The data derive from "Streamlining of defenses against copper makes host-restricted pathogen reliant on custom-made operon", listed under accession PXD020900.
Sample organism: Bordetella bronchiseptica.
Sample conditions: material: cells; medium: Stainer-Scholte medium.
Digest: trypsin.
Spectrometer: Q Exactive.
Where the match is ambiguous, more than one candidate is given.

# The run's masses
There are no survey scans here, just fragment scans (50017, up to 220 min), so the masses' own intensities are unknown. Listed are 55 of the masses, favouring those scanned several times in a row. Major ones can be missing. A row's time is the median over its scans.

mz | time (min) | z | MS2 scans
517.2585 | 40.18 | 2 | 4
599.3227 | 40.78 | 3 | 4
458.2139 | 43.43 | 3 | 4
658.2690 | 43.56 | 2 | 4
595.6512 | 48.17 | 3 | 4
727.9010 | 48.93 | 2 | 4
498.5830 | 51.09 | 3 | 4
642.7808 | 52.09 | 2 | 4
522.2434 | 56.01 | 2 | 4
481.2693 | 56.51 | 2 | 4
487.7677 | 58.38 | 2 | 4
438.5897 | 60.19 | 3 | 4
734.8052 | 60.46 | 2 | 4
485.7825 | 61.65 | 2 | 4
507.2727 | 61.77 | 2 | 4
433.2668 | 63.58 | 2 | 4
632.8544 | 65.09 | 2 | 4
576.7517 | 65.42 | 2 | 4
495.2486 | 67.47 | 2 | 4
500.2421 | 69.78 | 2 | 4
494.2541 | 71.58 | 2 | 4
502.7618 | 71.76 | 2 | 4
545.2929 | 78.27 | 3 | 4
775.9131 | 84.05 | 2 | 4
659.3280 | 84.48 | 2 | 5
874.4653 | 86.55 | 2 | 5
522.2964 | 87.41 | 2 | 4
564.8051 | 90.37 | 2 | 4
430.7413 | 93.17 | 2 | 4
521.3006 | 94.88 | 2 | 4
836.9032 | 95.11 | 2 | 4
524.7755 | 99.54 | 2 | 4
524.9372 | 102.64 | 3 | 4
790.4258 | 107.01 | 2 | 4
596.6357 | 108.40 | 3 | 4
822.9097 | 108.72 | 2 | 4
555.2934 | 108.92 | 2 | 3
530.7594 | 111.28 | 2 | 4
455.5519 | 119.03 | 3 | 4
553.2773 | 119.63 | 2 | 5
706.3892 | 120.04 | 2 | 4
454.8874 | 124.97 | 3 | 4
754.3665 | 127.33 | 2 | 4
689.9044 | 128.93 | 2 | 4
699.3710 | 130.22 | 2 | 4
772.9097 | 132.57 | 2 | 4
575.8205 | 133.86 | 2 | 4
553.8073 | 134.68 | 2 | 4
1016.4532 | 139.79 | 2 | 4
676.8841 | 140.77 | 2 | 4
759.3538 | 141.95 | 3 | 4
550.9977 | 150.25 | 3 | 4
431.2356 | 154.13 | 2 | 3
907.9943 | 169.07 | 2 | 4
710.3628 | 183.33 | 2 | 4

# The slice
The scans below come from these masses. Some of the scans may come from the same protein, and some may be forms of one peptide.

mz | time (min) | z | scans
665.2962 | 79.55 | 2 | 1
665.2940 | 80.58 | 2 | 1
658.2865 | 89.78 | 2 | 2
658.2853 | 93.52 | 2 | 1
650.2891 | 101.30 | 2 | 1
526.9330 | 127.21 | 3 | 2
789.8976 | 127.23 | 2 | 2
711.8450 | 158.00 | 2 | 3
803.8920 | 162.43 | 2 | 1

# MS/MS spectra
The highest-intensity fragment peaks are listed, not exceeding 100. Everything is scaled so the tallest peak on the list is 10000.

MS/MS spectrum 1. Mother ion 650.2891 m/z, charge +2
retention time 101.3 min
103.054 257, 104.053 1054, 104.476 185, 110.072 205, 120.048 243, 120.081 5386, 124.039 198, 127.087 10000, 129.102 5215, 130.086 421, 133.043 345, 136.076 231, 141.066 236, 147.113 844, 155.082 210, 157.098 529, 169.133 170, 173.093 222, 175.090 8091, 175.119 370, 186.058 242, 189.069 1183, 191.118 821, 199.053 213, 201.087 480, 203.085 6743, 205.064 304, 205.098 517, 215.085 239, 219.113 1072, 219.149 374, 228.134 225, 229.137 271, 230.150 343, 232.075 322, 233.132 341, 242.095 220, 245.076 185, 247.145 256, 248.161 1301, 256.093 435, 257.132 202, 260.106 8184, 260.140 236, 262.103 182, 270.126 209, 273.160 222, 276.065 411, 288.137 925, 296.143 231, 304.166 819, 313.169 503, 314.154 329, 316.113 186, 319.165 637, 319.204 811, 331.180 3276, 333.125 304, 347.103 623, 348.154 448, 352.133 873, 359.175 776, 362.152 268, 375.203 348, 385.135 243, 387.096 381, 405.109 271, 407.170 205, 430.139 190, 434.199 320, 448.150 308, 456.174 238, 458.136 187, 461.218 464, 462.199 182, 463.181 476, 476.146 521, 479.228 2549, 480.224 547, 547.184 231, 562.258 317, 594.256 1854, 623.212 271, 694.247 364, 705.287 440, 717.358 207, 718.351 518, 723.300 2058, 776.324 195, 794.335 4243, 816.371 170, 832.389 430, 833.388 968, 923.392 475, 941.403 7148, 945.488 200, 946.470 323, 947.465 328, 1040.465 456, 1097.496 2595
Interpretation: AMGVFAEDC[Carbamidomethyl]ATK [almost certain, 99%]
Source protein: Acetyl-CoA acetyltransferase (BB4947, A0A0H3LYK1)
Ions assigned: 147.11 is y1, 248.16 is y2, 479.23 is y4, 594.26 is y5, 723.30 is y6, 362.15 is y6^2, 794.34 is y7, 941.40 is y8, 1040.47 is y9, 1097.50 is y10, 203.09 is b2, 260.11 is b3, 359.18 is b4, 129.10 is y1-H2O, 130.09 is y1-NH3, 230.15 is y2-H2O, 461.22 is y4-H2O, 462.20 is y4-NH3, 705.29 is y6-H2O, 776.32 is y7-H2O, 923.39 is y8-H2O, 242.10 is b3-H2O, 175.09 is a2, 331.18 is a4, 155.08 is internal AT-H2O, 157.10 is internal GV, 173.09 is internal AT, 189.07 is internal MG, 191.12 is internal FA-CO, 201.09 is internal AE, 219.11 is internal FA, 219.15 is internal VF-CO, 232.08 is internal C[Carbamidomethyl]A, 245.08 is internal ED, 247.15 is internal VF, 276.07 is internal DC[Carbamidomethyl], 288.14 is internal MGV, 304.17 is internal GVF, 316.11 is internal AED, 333.13 is internal C[Carbamidomethyl]AT, 347.10 is internal DC[Carbamidomethyl]A, 348.15 is internal FAE, 375.20 is internal GVFA, 387.10 is internal EDC[Carbamidomethyl]-H2O, 405.11 is internal EDC[Carbamidomethyl], 448.15 is internal DC[Carbamidomethyl]AT, 463.18 is internal FAED, 476.15 is internal AEDC[Carbamidomethyl], 104.05 is immonium M, 120.08 is immonium F, 133.04 is immonium C(cam)

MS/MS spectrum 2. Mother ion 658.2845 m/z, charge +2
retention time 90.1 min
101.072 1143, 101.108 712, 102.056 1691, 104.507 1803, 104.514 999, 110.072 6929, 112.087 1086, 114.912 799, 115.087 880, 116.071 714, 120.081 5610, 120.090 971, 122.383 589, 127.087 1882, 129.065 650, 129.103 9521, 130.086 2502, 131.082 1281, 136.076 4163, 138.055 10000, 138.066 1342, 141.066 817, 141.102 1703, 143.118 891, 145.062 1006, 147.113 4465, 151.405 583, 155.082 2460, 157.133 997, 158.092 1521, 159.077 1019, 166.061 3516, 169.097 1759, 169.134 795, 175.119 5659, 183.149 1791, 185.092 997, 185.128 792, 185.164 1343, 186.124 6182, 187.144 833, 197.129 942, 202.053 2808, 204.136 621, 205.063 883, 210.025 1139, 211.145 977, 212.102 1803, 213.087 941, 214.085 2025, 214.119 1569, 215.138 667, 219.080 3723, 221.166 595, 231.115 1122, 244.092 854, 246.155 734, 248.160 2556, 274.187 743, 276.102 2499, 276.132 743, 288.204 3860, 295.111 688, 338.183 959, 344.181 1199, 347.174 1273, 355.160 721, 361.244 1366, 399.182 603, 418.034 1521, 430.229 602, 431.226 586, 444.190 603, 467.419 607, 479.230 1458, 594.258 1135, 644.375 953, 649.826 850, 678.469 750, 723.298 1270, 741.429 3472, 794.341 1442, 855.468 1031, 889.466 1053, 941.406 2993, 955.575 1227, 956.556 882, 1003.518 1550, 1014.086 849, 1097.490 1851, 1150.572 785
Compared with scan 1, this peptide measures about 15.99 Da heavier. Shared peaks include that scan's y1, y2, y4, y5, y6, y7, y8 and y10. Shifted by that mass: scan 1's b2 to 219.08, b3 to 276.10.
Interpretation: AM[Oxidation]GVFAEDC[Carbamidomethyl]ATK [almost certain, 99%]
Source protein: Acetyl-CoA acetyltransferase (BB4947, A0A0H3LYK1)
Ions assigned: 147.11 is y1, 248.16 is y2, 479.23 is y4, 594.26 is y5, 723.30 is y6, 794.34 is y7, 941.41 is y8, 1097.49 is y10, 219.08 is b2, 276.10 is b3, 129.10 is y1-H2O, 130.09 is y1-NH3, 155.08 is b2-CH4SO, 212.10 is b3-CH4SO, 101.11 is immonium K, 102.06 is immonium E, 120.08 is immonium F

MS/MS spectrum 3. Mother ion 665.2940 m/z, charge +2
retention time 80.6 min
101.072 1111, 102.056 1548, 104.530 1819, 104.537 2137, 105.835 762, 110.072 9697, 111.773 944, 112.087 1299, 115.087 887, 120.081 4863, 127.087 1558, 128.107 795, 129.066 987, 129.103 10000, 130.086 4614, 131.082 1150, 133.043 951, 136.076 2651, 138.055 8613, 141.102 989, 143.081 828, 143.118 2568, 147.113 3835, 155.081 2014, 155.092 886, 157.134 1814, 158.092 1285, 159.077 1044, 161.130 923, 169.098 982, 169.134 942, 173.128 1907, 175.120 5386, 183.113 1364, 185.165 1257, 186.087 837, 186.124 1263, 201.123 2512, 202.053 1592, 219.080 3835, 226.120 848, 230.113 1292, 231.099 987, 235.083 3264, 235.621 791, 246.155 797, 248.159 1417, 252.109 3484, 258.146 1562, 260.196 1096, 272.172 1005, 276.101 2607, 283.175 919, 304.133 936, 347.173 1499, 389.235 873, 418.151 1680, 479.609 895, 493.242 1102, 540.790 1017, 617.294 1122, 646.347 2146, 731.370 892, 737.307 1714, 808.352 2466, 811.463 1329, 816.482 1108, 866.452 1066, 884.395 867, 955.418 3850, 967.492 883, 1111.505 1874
Against scan 2, the neutral mass is about 14.02 Da heavier. Recurring here: that scan's b2, b3, y1 and y2. Shifted by that mass: scan 2's y4 to 493.24, y6 to 737.31, y7 to 808.35, y8 to 955.42, y10 to 1111.51.
Interpretation: AM[Oxidation]GVFAEDC[Propionamide]ATK [more likely than not, 75%]
Source protein: Acetyl-CoA acetyltransferase (BB4947, A0A0H3LYK1), if the peptide is right
Ions assigned: 147.11 is y1, 248.16 is y2, 493.24 is y4, 737.31 is y6, 808.35 is y7, 955.42 is y8, 1111.51 is y10, 219.08 is b2, 276.10 is b3, 129.10 is y1-H2O, 130.09 is y1-NH3, 155.08 is b2-CH4SO, 304.13 is internal M[Oxidation]GV, 102.06 is immonium E, 120.08 is immonium F

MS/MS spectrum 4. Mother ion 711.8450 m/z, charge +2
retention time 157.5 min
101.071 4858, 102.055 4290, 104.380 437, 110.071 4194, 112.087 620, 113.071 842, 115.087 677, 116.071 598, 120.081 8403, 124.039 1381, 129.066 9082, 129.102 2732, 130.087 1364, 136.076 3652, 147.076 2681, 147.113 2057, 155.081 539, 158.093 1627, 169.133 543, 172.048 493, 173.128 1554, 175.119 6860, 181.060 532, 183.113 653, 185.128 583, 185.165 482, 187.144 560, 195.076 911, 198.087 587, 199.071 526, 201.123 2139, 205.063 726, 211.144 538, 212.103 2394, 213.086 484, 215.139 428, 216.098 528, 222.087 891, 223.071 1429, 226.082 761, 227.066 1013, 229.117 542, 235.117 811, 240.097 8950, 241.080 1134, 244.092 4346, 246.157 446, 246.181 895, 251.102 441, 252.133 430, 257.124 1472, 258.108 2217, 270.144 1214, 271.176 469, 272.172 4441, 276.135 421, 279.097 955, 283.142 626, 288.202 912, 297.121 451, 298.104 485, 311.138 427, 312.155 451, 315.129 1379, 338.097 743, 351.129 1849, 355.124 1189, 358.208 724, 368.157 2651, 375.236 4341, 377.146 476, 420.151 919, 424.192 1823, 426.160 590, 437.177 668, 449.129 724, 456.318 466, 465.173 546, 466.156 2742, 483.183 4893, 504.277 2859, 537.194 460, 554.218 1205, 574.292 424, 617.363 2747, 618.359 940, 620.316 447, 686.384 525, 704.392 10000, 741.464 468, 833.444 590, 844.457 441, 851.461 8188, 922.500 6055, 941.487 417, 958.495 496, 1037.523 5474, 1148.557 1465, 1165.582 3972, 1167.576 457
Interpretation: EQQDAFSLESLR [almost certain, 99%]
Source protein: Acetyl-CoA acetyltransferase (BB4947, A0A0H3LYK1)
Ions assigned: 175.12 is y1, 288.20 is y2, 375.24 is y3, 504.28 is y4, 617.36 is y5, 704.39 is y6, 851.46 is y7, 922.50 is y8, 1037.52 is y9, 1165.58 is y10, 258.11 is b2, 158.09 is y1-NH3, 271.18 is y2-NH3, 358.21 is y3-NH3, 686.38 is y6-H2O, 833.44 is y7-H2O, 1148.56 is y10-NH3, 574.29 is y10-H2O^2, 240.10 is b2-H2O, 241.08 is b2-NH3, 368.16 is b3-H2O, 483.18 is b4-H2O, 554.22 is b5-H2O, 102.06 is a1, 173.13 is internal SL-CO, 183.11 is internal SL-H2O, 201.12 is internal SL, 216.10 is internal QD-CO, 244.09 is internal QD, 257.12 is internal QQ, 315.13 is internal QDA, 101.07 is immonium Q, 112.09 is immonium R-NH3, 120.08 is immonium F

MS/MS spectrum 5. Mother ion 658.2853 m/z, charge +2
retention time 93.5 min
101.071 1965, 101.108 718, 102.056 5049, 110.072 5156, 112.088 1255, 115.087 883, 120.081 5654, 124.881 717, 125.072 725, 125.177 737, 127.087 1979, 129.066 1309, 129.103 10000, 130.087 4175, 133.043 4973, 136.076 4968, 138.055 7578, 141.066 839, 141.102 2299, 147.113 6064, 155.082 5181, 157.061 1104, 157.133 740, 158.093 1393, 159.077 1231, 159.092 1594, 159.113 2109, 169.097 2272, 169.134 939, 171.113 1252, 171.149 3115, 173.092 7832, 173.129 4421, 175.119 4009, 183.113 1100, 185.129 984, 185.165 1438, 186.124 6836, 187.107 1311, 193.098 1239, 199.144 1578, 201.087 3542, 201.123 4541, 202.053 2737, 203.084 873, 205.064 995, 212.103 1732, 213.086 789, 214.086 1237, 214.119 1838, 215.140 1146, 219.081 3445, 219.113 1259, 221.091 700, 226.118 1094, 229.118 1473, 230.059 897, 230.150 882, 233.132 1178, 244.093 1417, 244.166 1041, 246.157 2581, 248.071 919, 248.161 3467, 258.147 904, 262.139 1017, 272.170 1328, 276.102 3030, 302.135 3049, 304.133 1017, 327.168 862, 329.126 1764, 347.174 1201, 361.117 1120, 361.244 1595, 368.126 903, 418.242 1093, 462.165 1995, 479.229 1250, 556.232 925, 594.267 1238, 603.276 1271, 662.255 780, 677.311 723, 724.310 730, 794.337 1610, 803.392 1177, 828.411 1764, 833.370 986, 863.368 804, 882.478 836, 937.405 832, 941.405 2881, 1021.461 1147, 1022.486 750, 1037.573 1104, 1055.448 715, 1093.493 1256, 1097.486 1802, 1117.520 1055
Same precursor as scan 2, but 3 min later. Recurring here: that scan's b2, b3, y1, y2, y4, y7, y8 and y10.
Interpretation: AM[Oxidation]GVFAEDC[Carbamidomethyl]ATK [almost certain, 99%]
Source protein: Acetyl-CoA acetyltransferase (BB4947, A0A0H3LYK1)
Ions assigned: 147.11 is y1, 248.16 is y2, 479.23 is y4, 794.34 is y7, 941.41 is y8, 1097.49 is y10, 219.08 is b2, 276.10 is b3, 129.10 is y1-H2O, 130.09 is y1-NH3, 230.15 is y2-H2O, 155.08 is b2-CH4SO, 212.10 is b3-CH4SO, 101.11 is immonium K, 102.06 is immonium E, 120.08 is immonium F, 133.04 is immonium C(cam)

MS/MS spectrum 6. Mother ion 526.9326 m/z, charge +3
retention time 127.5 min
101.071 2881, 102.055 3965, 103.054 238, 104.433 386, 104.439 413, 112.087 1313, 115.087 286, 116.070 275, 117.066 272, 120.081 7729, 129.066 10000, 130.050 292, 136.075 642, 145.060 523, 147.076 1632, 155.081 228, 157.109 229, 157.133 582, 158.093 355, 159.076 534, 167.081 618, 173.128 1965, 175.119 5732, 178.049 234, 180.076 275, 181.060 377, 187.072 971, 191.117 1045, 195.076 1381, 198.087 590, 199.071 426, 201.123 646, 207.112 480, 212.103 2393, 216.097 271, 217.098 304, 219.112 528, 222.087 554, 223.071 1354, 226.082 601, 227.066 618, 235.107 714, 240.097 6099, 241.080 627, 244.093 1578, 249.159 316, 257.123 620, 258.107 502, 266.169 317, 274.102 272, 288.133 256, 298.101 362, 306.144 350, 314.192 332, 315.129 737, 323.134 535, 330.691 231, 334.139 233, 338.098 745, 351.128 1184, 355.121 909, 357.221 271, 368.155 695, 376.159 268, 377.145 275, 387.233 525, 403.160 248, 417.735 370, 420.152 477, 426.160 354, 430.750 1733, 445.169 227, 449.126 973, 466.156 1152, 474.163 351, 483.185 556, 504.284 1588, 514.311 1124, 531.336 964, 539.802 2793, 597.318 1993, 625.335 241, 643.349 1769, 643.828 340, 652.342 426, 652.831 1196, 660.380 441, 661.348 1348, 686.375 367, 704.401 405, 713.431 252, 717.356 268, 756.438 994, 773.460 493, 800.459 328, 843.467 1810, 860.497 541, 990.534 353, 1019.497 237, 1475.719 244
Compared with scan 4, this peptide measures about 156.10 Da heavier. Recurring here: that scan's b2 and y1. Moved by the same mass: that scan's y3 to 531.34 (y4 here), y4 to 660.38 (y5 here), y5 to 773.46 (y6 here), y6 to 860.50 (y7 here).
Interpretation: EQQDAFSLESLRR [almost certain, 99%]
Source protein: Acetyl-CoA acetyltransferase (BB4947, A0A0H3LYK1)
Ions assigned: 175.12 is y1, 531.34 is y4, 266.17 is y4^2, 660.38 is y5, 330.69 is y5^2, 773.46 is y6, 387.23 is y6^2, 860.50 is y7, 430.75 is y7^2, 504.28 is y8^2, 539.80 is y9^2, 597.32 is y10^2, 661.35 is y11^2, 258.11 is b2, 157.11 is y1-H2O, 158.09 is y1-NH3, 314.19 is y2-NH3, 514.31 is y4-NH3, 643.35 is y5-NH3, 756.44 is y6-NH3, 843.47 is y7-NH3, 990.53 is y8-NH3, 652.34 is y11-H2O^2, 652.83 is y11-NH3^2, 240.10 is b2-H2O, 241.08 is b2-NH3, 368.16 is b3-H2O, 483.19 is b4-H2O, 102.06 is a1, 159.08 is internal DA-CO, 173.13 is internal SL-CO, 187.07 is internal DA, 191.12 is internal AF-CO, 201.12 is internal SL, 207.11 is internal FS-CO, 216.10 is internal QD-CO, 217.10 is internal FS-H2O, 219.11 is internal AF, 235.11 is internal FS, 244.09 is internal QD, 257.12 is internal QQ, 288.13 is internal AFS-H2O, 306.14 is internal AFS, 315.13 is internal QDA, 334.14 is internal DAF, 357.22 is internal SLR, 101.07 is immonium Q, 112.09 is immonium R-NH3, 120.08 is immonium F

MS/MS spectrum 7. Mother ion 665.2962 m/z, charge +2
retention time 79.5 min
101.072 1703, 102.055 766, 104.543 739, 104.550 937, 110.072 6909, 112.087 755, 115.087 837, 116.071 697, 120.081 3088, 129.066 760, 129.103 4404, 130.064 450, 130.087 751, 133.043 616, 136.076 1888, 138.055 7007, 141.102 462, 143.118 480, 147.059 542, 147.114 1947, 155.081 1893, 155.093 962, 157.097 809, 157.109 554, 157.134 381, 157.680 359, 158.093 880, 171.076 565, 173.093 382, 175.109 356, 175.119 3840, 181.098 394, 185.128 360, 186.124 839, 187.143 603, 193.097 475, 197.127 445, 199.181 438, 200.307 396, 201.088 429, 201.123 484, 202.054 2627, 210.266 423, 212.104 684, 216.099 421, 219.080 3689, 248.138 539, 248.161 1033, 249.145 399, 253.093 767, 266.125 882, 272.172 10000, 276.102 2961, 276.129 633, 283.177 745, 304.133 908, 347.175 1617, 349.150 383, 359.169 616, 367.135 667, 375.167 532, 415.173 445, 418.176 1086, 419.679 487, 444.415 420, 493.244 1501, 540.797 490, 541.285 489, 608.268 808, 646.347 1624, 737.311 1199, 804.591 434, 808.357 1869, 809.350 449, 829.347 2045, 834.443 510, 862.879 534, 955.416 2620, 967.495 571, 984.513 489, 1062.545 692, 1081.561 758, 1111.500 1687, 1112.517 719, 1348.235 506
Against scan 5, this peptide measures about 14.02 Da heavier. Recurring here: scan 5's b2, b3, y1 and y2. Shifted by that mass: that scan's y4 to 493.24, y7 to 808.36, y8 to 955.42, y10 to 1111.50.
Interpretation: AM[Oxidation]GVFAEDC[Propionamide]ATK [more likely than not, 75%]
Source protein: Acetyl-CoA acetyltransferase (BB4947, A0A0H3LYK1), if the peptide is right
Ions assigned: 147.11 is y1, 248.16 is y2, 493.24 is y4, 608.27 is y5, 737.31 is y6, 808.36 is y7, 955.42 is y8, 1111.50 is y10, 219.08 is b2, 276.10 is b3, 375.17 is b4, 129.10 is y1-H2O, 130.09 is y1-NH3, 155.08 is b2-CH4SO, 212.10 is b3-CH4SO, 347.18 is a4, 304.13 is internal M[Oxidation]GV, 102.06 is immonium E, 120.08 is immonium F

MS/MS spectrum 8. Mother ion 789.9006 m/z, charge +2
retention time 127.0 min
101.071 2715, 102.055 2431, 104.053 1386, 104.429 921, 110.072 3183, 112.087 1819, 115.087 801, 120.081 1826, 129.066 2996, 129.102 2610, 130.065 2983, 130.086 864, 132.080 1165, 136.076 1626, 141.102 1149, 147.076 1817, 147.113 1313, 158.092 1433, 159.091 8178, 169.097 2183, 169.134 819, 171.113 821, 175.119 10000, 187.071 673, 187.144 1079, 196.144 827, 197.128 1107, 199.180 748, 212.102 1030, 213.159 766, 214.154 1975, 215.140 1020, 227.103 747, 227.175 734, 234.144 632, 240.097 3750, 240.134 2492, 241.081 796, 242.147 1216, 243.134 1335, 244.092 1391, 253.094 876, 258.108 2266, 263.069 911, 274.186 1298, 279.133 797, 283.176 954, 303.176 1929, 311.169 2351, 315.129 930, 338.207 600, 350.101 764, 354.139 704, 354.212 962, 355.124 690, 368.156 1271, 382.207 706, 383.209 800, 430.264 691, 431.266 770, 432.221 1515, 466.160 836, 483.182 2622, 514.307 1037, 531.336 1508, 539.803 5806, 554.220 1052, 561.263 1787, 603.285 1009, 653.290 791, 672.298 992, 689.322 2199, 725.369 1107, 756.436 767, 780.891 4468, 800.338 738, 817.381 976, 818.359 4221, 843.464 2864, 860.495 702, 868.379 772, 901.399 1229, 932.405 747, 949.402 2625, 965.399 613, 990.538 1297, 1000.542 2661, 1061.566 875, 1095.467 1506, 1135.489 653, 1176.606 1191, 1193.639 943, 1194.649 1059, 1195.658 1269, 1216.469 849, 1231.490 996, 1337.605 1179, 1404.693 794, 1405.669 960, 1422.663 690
The same neutral mass as scan 6, in a different charge state and at about the same time. Recurring here: that scan's b2, y1, y4, y7 and y9^2.
Interpretation: EQQDAFSLESLRR [almost certain, 99%]
Source protein: Acetyl-CoA acetyltransferase (BB4947, A0A0H3LYK1)
Ions assigned: 175.12 is y1, 531.34 is y4, 860.50 is y7, 539.80 is y9^2, 1193.64 is y10, 725.37 is y12^2, 258.11 is b2, 1135.49 is b10, 158.09 is y1-NH3, 514.31 is y4-NH3, 756.44 is y6-NH3, 843.46 is y7-NH3, 990.54 is y8-NH3, 1061.57 is y9-NH3, 1176.61 is y10-NH3, 240.10 is b2-H2O, 241.08 is b2-NH3, 368.16 is b3-H2O, 483.18 is b4-H2O, 554.22 is b5-H2O, 901.40 is b8-H2O, 102.06 is a1, 780.89 is p-H2O^2, 315.13 is internal QDA, 101.07 is immonium Q, 112.09 is immonium R-NH3, 120.08 is immonium F, 1194.65 is y10 isotope, 1195.66 is y10 2nd isotope
Apparently also in the isolation window: LGETHDGSATM[Oxidation]DWMEQEQER (3+), giving 171.11 is b2, 432.22 is y3, 561.26 is y4, 653.29 is b6, 689.32 is y5, 818.36 is y6, 868.38 is b9, 949.40 is y7, 1231.49 is b12

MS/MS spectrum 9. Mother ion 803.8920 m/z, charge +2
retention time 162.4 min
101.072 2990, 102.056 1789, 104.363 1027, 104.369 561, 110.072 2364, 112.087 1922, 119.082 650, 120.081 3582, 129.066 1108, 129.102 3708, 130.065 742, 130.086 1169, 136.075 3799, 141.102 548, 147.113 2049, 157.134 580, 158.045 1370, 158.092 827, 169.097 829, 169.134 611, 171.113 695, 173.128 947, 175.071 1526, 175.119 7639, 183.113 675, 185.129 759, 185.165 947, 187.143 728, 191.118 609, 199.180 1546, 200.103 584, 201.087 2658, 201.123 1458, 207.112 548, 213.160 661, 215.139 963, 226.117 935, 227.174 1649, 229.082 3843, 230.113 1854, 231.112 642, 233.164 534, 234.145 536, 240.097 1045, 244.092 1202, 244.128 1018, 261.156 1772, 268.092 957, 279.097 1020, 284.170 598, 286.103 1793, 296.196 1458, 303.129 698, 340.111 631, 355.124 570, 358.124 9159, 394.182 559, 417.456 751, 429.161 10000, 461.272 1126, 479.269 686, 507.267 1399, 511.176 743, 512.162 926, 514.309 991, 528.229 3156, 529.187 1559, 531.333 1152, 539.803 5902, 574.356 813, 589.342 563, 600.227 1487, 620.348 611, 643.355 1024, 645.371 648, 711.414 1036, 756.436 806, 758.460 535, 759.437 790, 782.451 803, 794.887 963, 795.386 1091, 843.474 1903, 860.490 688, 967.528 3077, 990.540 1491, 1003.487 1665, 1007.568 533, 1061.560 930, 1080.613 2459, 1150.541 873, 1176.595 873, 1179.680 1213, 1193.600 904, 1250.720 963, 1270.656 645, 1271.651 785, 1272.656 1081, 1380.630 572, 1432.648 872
Relative to scan 8, the neutral mass is about 27.98 Da heavier. Recurring here: that scan's y1, y4, y7 and y9^2.
Interpretation: [Formyl]-EQQDAFSLESLRR [highly likely, 90%]
Source protein: Acetyl-CoA acetyltransferase (BB4947, A0A0H3LYK1)
Ions assigned: 175.12 is y1, 531.33 is y4, 860.49 is y7, 1007.57 is y8, 539.80 is y9^2, 158.05 is b1, 286.10 is b2, 529.19 is b4, 600.23 is b5, 1432.65 is b12, 158.09 is y1-NH3, 514.31 is y4-NH3, 643.36 is y5-NH3, 756.44 is y6-NH3, 843.47 is y7-NH3, 990.54 is y8-NH3, 1061.56 is y9-NH3, 1176.60 is y10-NH3, 268.09 is b2-H2O, 511.18 is b4-H2O, 512.16 is b4-NH3, 794.89 is p-H2O^2, 795.39 is p-NH3^2, 101.07 is immonium Q, 102.06 is immonium E, 112.09 is immonium R-NH3, 120.08 is immonium F

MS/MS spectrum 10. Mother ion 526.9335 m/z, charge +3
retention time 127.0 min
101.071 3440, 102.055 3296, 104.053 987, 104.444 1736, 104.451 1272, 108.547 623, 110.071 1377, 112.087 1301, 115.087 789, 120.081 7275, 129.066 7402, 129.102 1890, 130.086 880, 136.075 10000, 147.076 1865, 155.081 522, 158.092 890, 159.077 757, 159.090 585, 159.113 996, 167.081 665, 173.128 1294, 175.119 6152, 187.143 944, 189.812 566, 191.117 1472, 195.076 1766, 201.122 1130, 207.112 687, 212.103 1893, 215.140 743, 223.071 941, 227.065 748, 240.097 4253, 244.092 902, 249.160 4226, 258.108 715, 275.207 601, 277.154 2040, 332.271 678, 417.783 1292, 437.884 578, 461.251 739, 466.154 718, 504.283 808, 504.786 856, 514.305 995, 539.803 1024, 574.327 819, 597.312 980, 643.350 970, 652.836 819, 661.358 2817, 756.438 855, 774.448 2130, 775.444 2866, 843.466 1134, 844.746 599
Same precursor as scan 6. Shared peaks include scan 6's b2, y1, y8^2, y9^2 and y10^2.
Interpretation: EQQDAFSLESLRR [highly likely, 90%]
Source protein: Acetyl-CoA acetyltransferase (BB4947, A0A0H3LYK1)
Ions assigned: 175.12 is y1, 504.28 is y8^2, 539.80 is y9^2, 597.31 is y10^2, 258.11 is b2, 158.09 is y1-NH3, 514.31 is y4-NH3, 643.35 is y5-NH3, 756.44 is y6-NH3, 843.47 is y7-NH3, 652.84 is y11-NH3^2, 240.10 is b2-H2O, 102.06 is a1, 101.07 is immonium Q, 112.09 is immonium R-NH3, 120.08 is immonium F, 504.79 is y8^2 isotope

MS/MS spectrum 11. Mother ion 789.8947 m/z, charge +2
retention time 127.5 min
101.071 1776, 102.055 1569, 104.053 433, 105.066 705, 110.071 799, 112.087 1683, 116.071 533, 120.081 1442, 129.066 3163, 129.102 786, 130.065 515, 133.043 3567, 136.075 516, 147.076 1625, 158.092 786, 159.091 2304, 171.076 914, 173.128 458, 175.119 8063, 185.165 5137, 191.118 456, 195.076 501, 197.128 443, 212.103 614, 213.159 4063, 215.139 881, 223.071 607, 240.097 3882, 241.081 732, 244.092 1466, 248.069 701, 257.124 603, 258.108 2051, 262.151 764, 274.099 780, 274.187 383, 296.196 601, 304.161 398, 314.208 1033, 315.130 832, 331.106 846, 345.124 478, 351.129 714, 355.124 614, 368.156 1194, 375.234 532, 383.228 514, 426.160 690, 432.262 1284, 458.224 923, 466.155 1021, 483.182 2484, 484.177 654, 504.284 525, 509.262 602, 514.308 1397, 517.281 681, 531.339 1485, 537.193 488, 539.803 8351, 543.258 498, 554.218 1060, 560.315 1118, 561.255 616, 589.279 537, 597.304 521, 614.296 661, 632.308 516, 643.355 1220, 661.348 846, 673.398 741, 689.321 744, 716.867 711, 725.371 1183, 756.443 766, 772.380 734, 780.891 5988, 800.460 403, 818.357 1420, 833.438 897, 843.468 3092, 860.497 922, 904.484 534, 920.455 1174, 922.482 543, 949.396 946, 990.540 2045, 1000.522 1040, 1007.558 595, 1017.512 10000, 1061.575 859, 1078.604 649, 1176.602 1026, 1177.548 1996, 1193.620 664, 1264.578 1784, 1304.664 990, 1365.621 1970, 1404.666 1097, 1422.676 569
The same neutral mass as scan 6, in a different charge state and at about the same time. Shared peaks include scan 6's b2, y1, y4, y7, y8^2, y9^2 and y11^2.
Interpretation: EQQDAFSLESLRR [almost certain, 99%]
Source protein: Acetyl-CoA acetyltransferase (BB4947, A0A0H3LYK1)
Ions assigned: 175.12 is y1, 531.34 is y4, 860.50 is y7, 1007.56 is y8, 504.28 is y8^2, 1078.60 is y9, 539.80 is y9^2, 1193.62 is y10, 661.35 is y11^2, 725.37 is y12^2, 258.11 is b2, 1404.67 is b12, 158.09 is y1-NH3, 514.31 is y4-NH3, 643.36 is y5-NH3, 756.44 is y6-NH3, 843.47 is y7-NH3, 990.54 is y8-NH3, 1061.58 is y9-NH3, 1176.60 is y10-NH3, 1304.66 is y11-NH3, 716.87 is y12-NH3^2, 240.10 is b2-H2O, 241.08 is b2-NH3, 368.16 is b3-H2O, 483.18 is b4-H2O, 484.18 is b4-NH3, 554.22 is b5-H2O, 102.06 is a1, 780.89 is p-H2O^2, 244.09 is internal QD, 257.12 is internal QQ, 315.13 is internal QDA, 101.07 is immonium Q, 112.09 is immonium R-NH3, 120.08 is immonium F

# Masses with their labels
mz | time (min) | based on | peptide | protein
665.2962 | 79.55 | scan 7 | AM[Oxidation]GVFAEDC[Propionamide]ATK (uncertain) | Acetyl-CoA acetyltransferase (A0A0H3LYK1), if the peptide is right
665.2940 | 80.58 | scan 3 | AM[Oxidation]GVFAEDC[Propionamide]ATK (uncertain) | Acetyl-CoA acetyltransferase (A0A0H3LYK1), if the peptide is right
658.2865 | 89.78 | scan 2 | AM[Oxidation]GVFAEDC[Carbamidomethyl]ATK | Acetyl-CoA acetyltransferase (A0A0H3LYK1)
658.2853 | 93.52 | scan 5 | AM[Oxidation]GVFAEDC[Carbamidomethyl]ATK | Acetyl-CoA acetyltransferase (A0A0H3LYK1)
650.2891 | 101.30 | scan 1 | AMGVFAEDC[Carbamidomethyl]ATK | Acetyl-CoA acetyltransferase (A0A0H3LYK1)
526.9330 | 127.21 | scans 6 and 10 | EQQDAFSLESLRR | Acetyl-CoA acetyltransferase (A0A0H3LYK1)
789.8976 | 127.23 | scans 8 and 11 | EQQDAFSLESLRR | Acetyl-CoA acetyltransferase (A0A0H3LYK1)
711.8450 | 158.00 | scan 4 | EQQDAFSLESLR | Acetyl-CoA acetyltransferase (A0A0H3LYK1)
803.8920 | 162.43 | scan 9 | [Formyl]-EQQDAFSLESLRR | Acetyl-CoA acetyltransferase (A0A0H3LYK1)

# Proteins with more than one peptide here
- Scans 1, 2, 4, 5, 6, 8, 9, 10 and 11: 3 peptides of Acetyl-CoA acetyltransferase (BB4947, A0A0H3LYK1). These scans cover residues 158-169 and 175-187 of its 393 residues. Scans 3 and 7 may belong here too.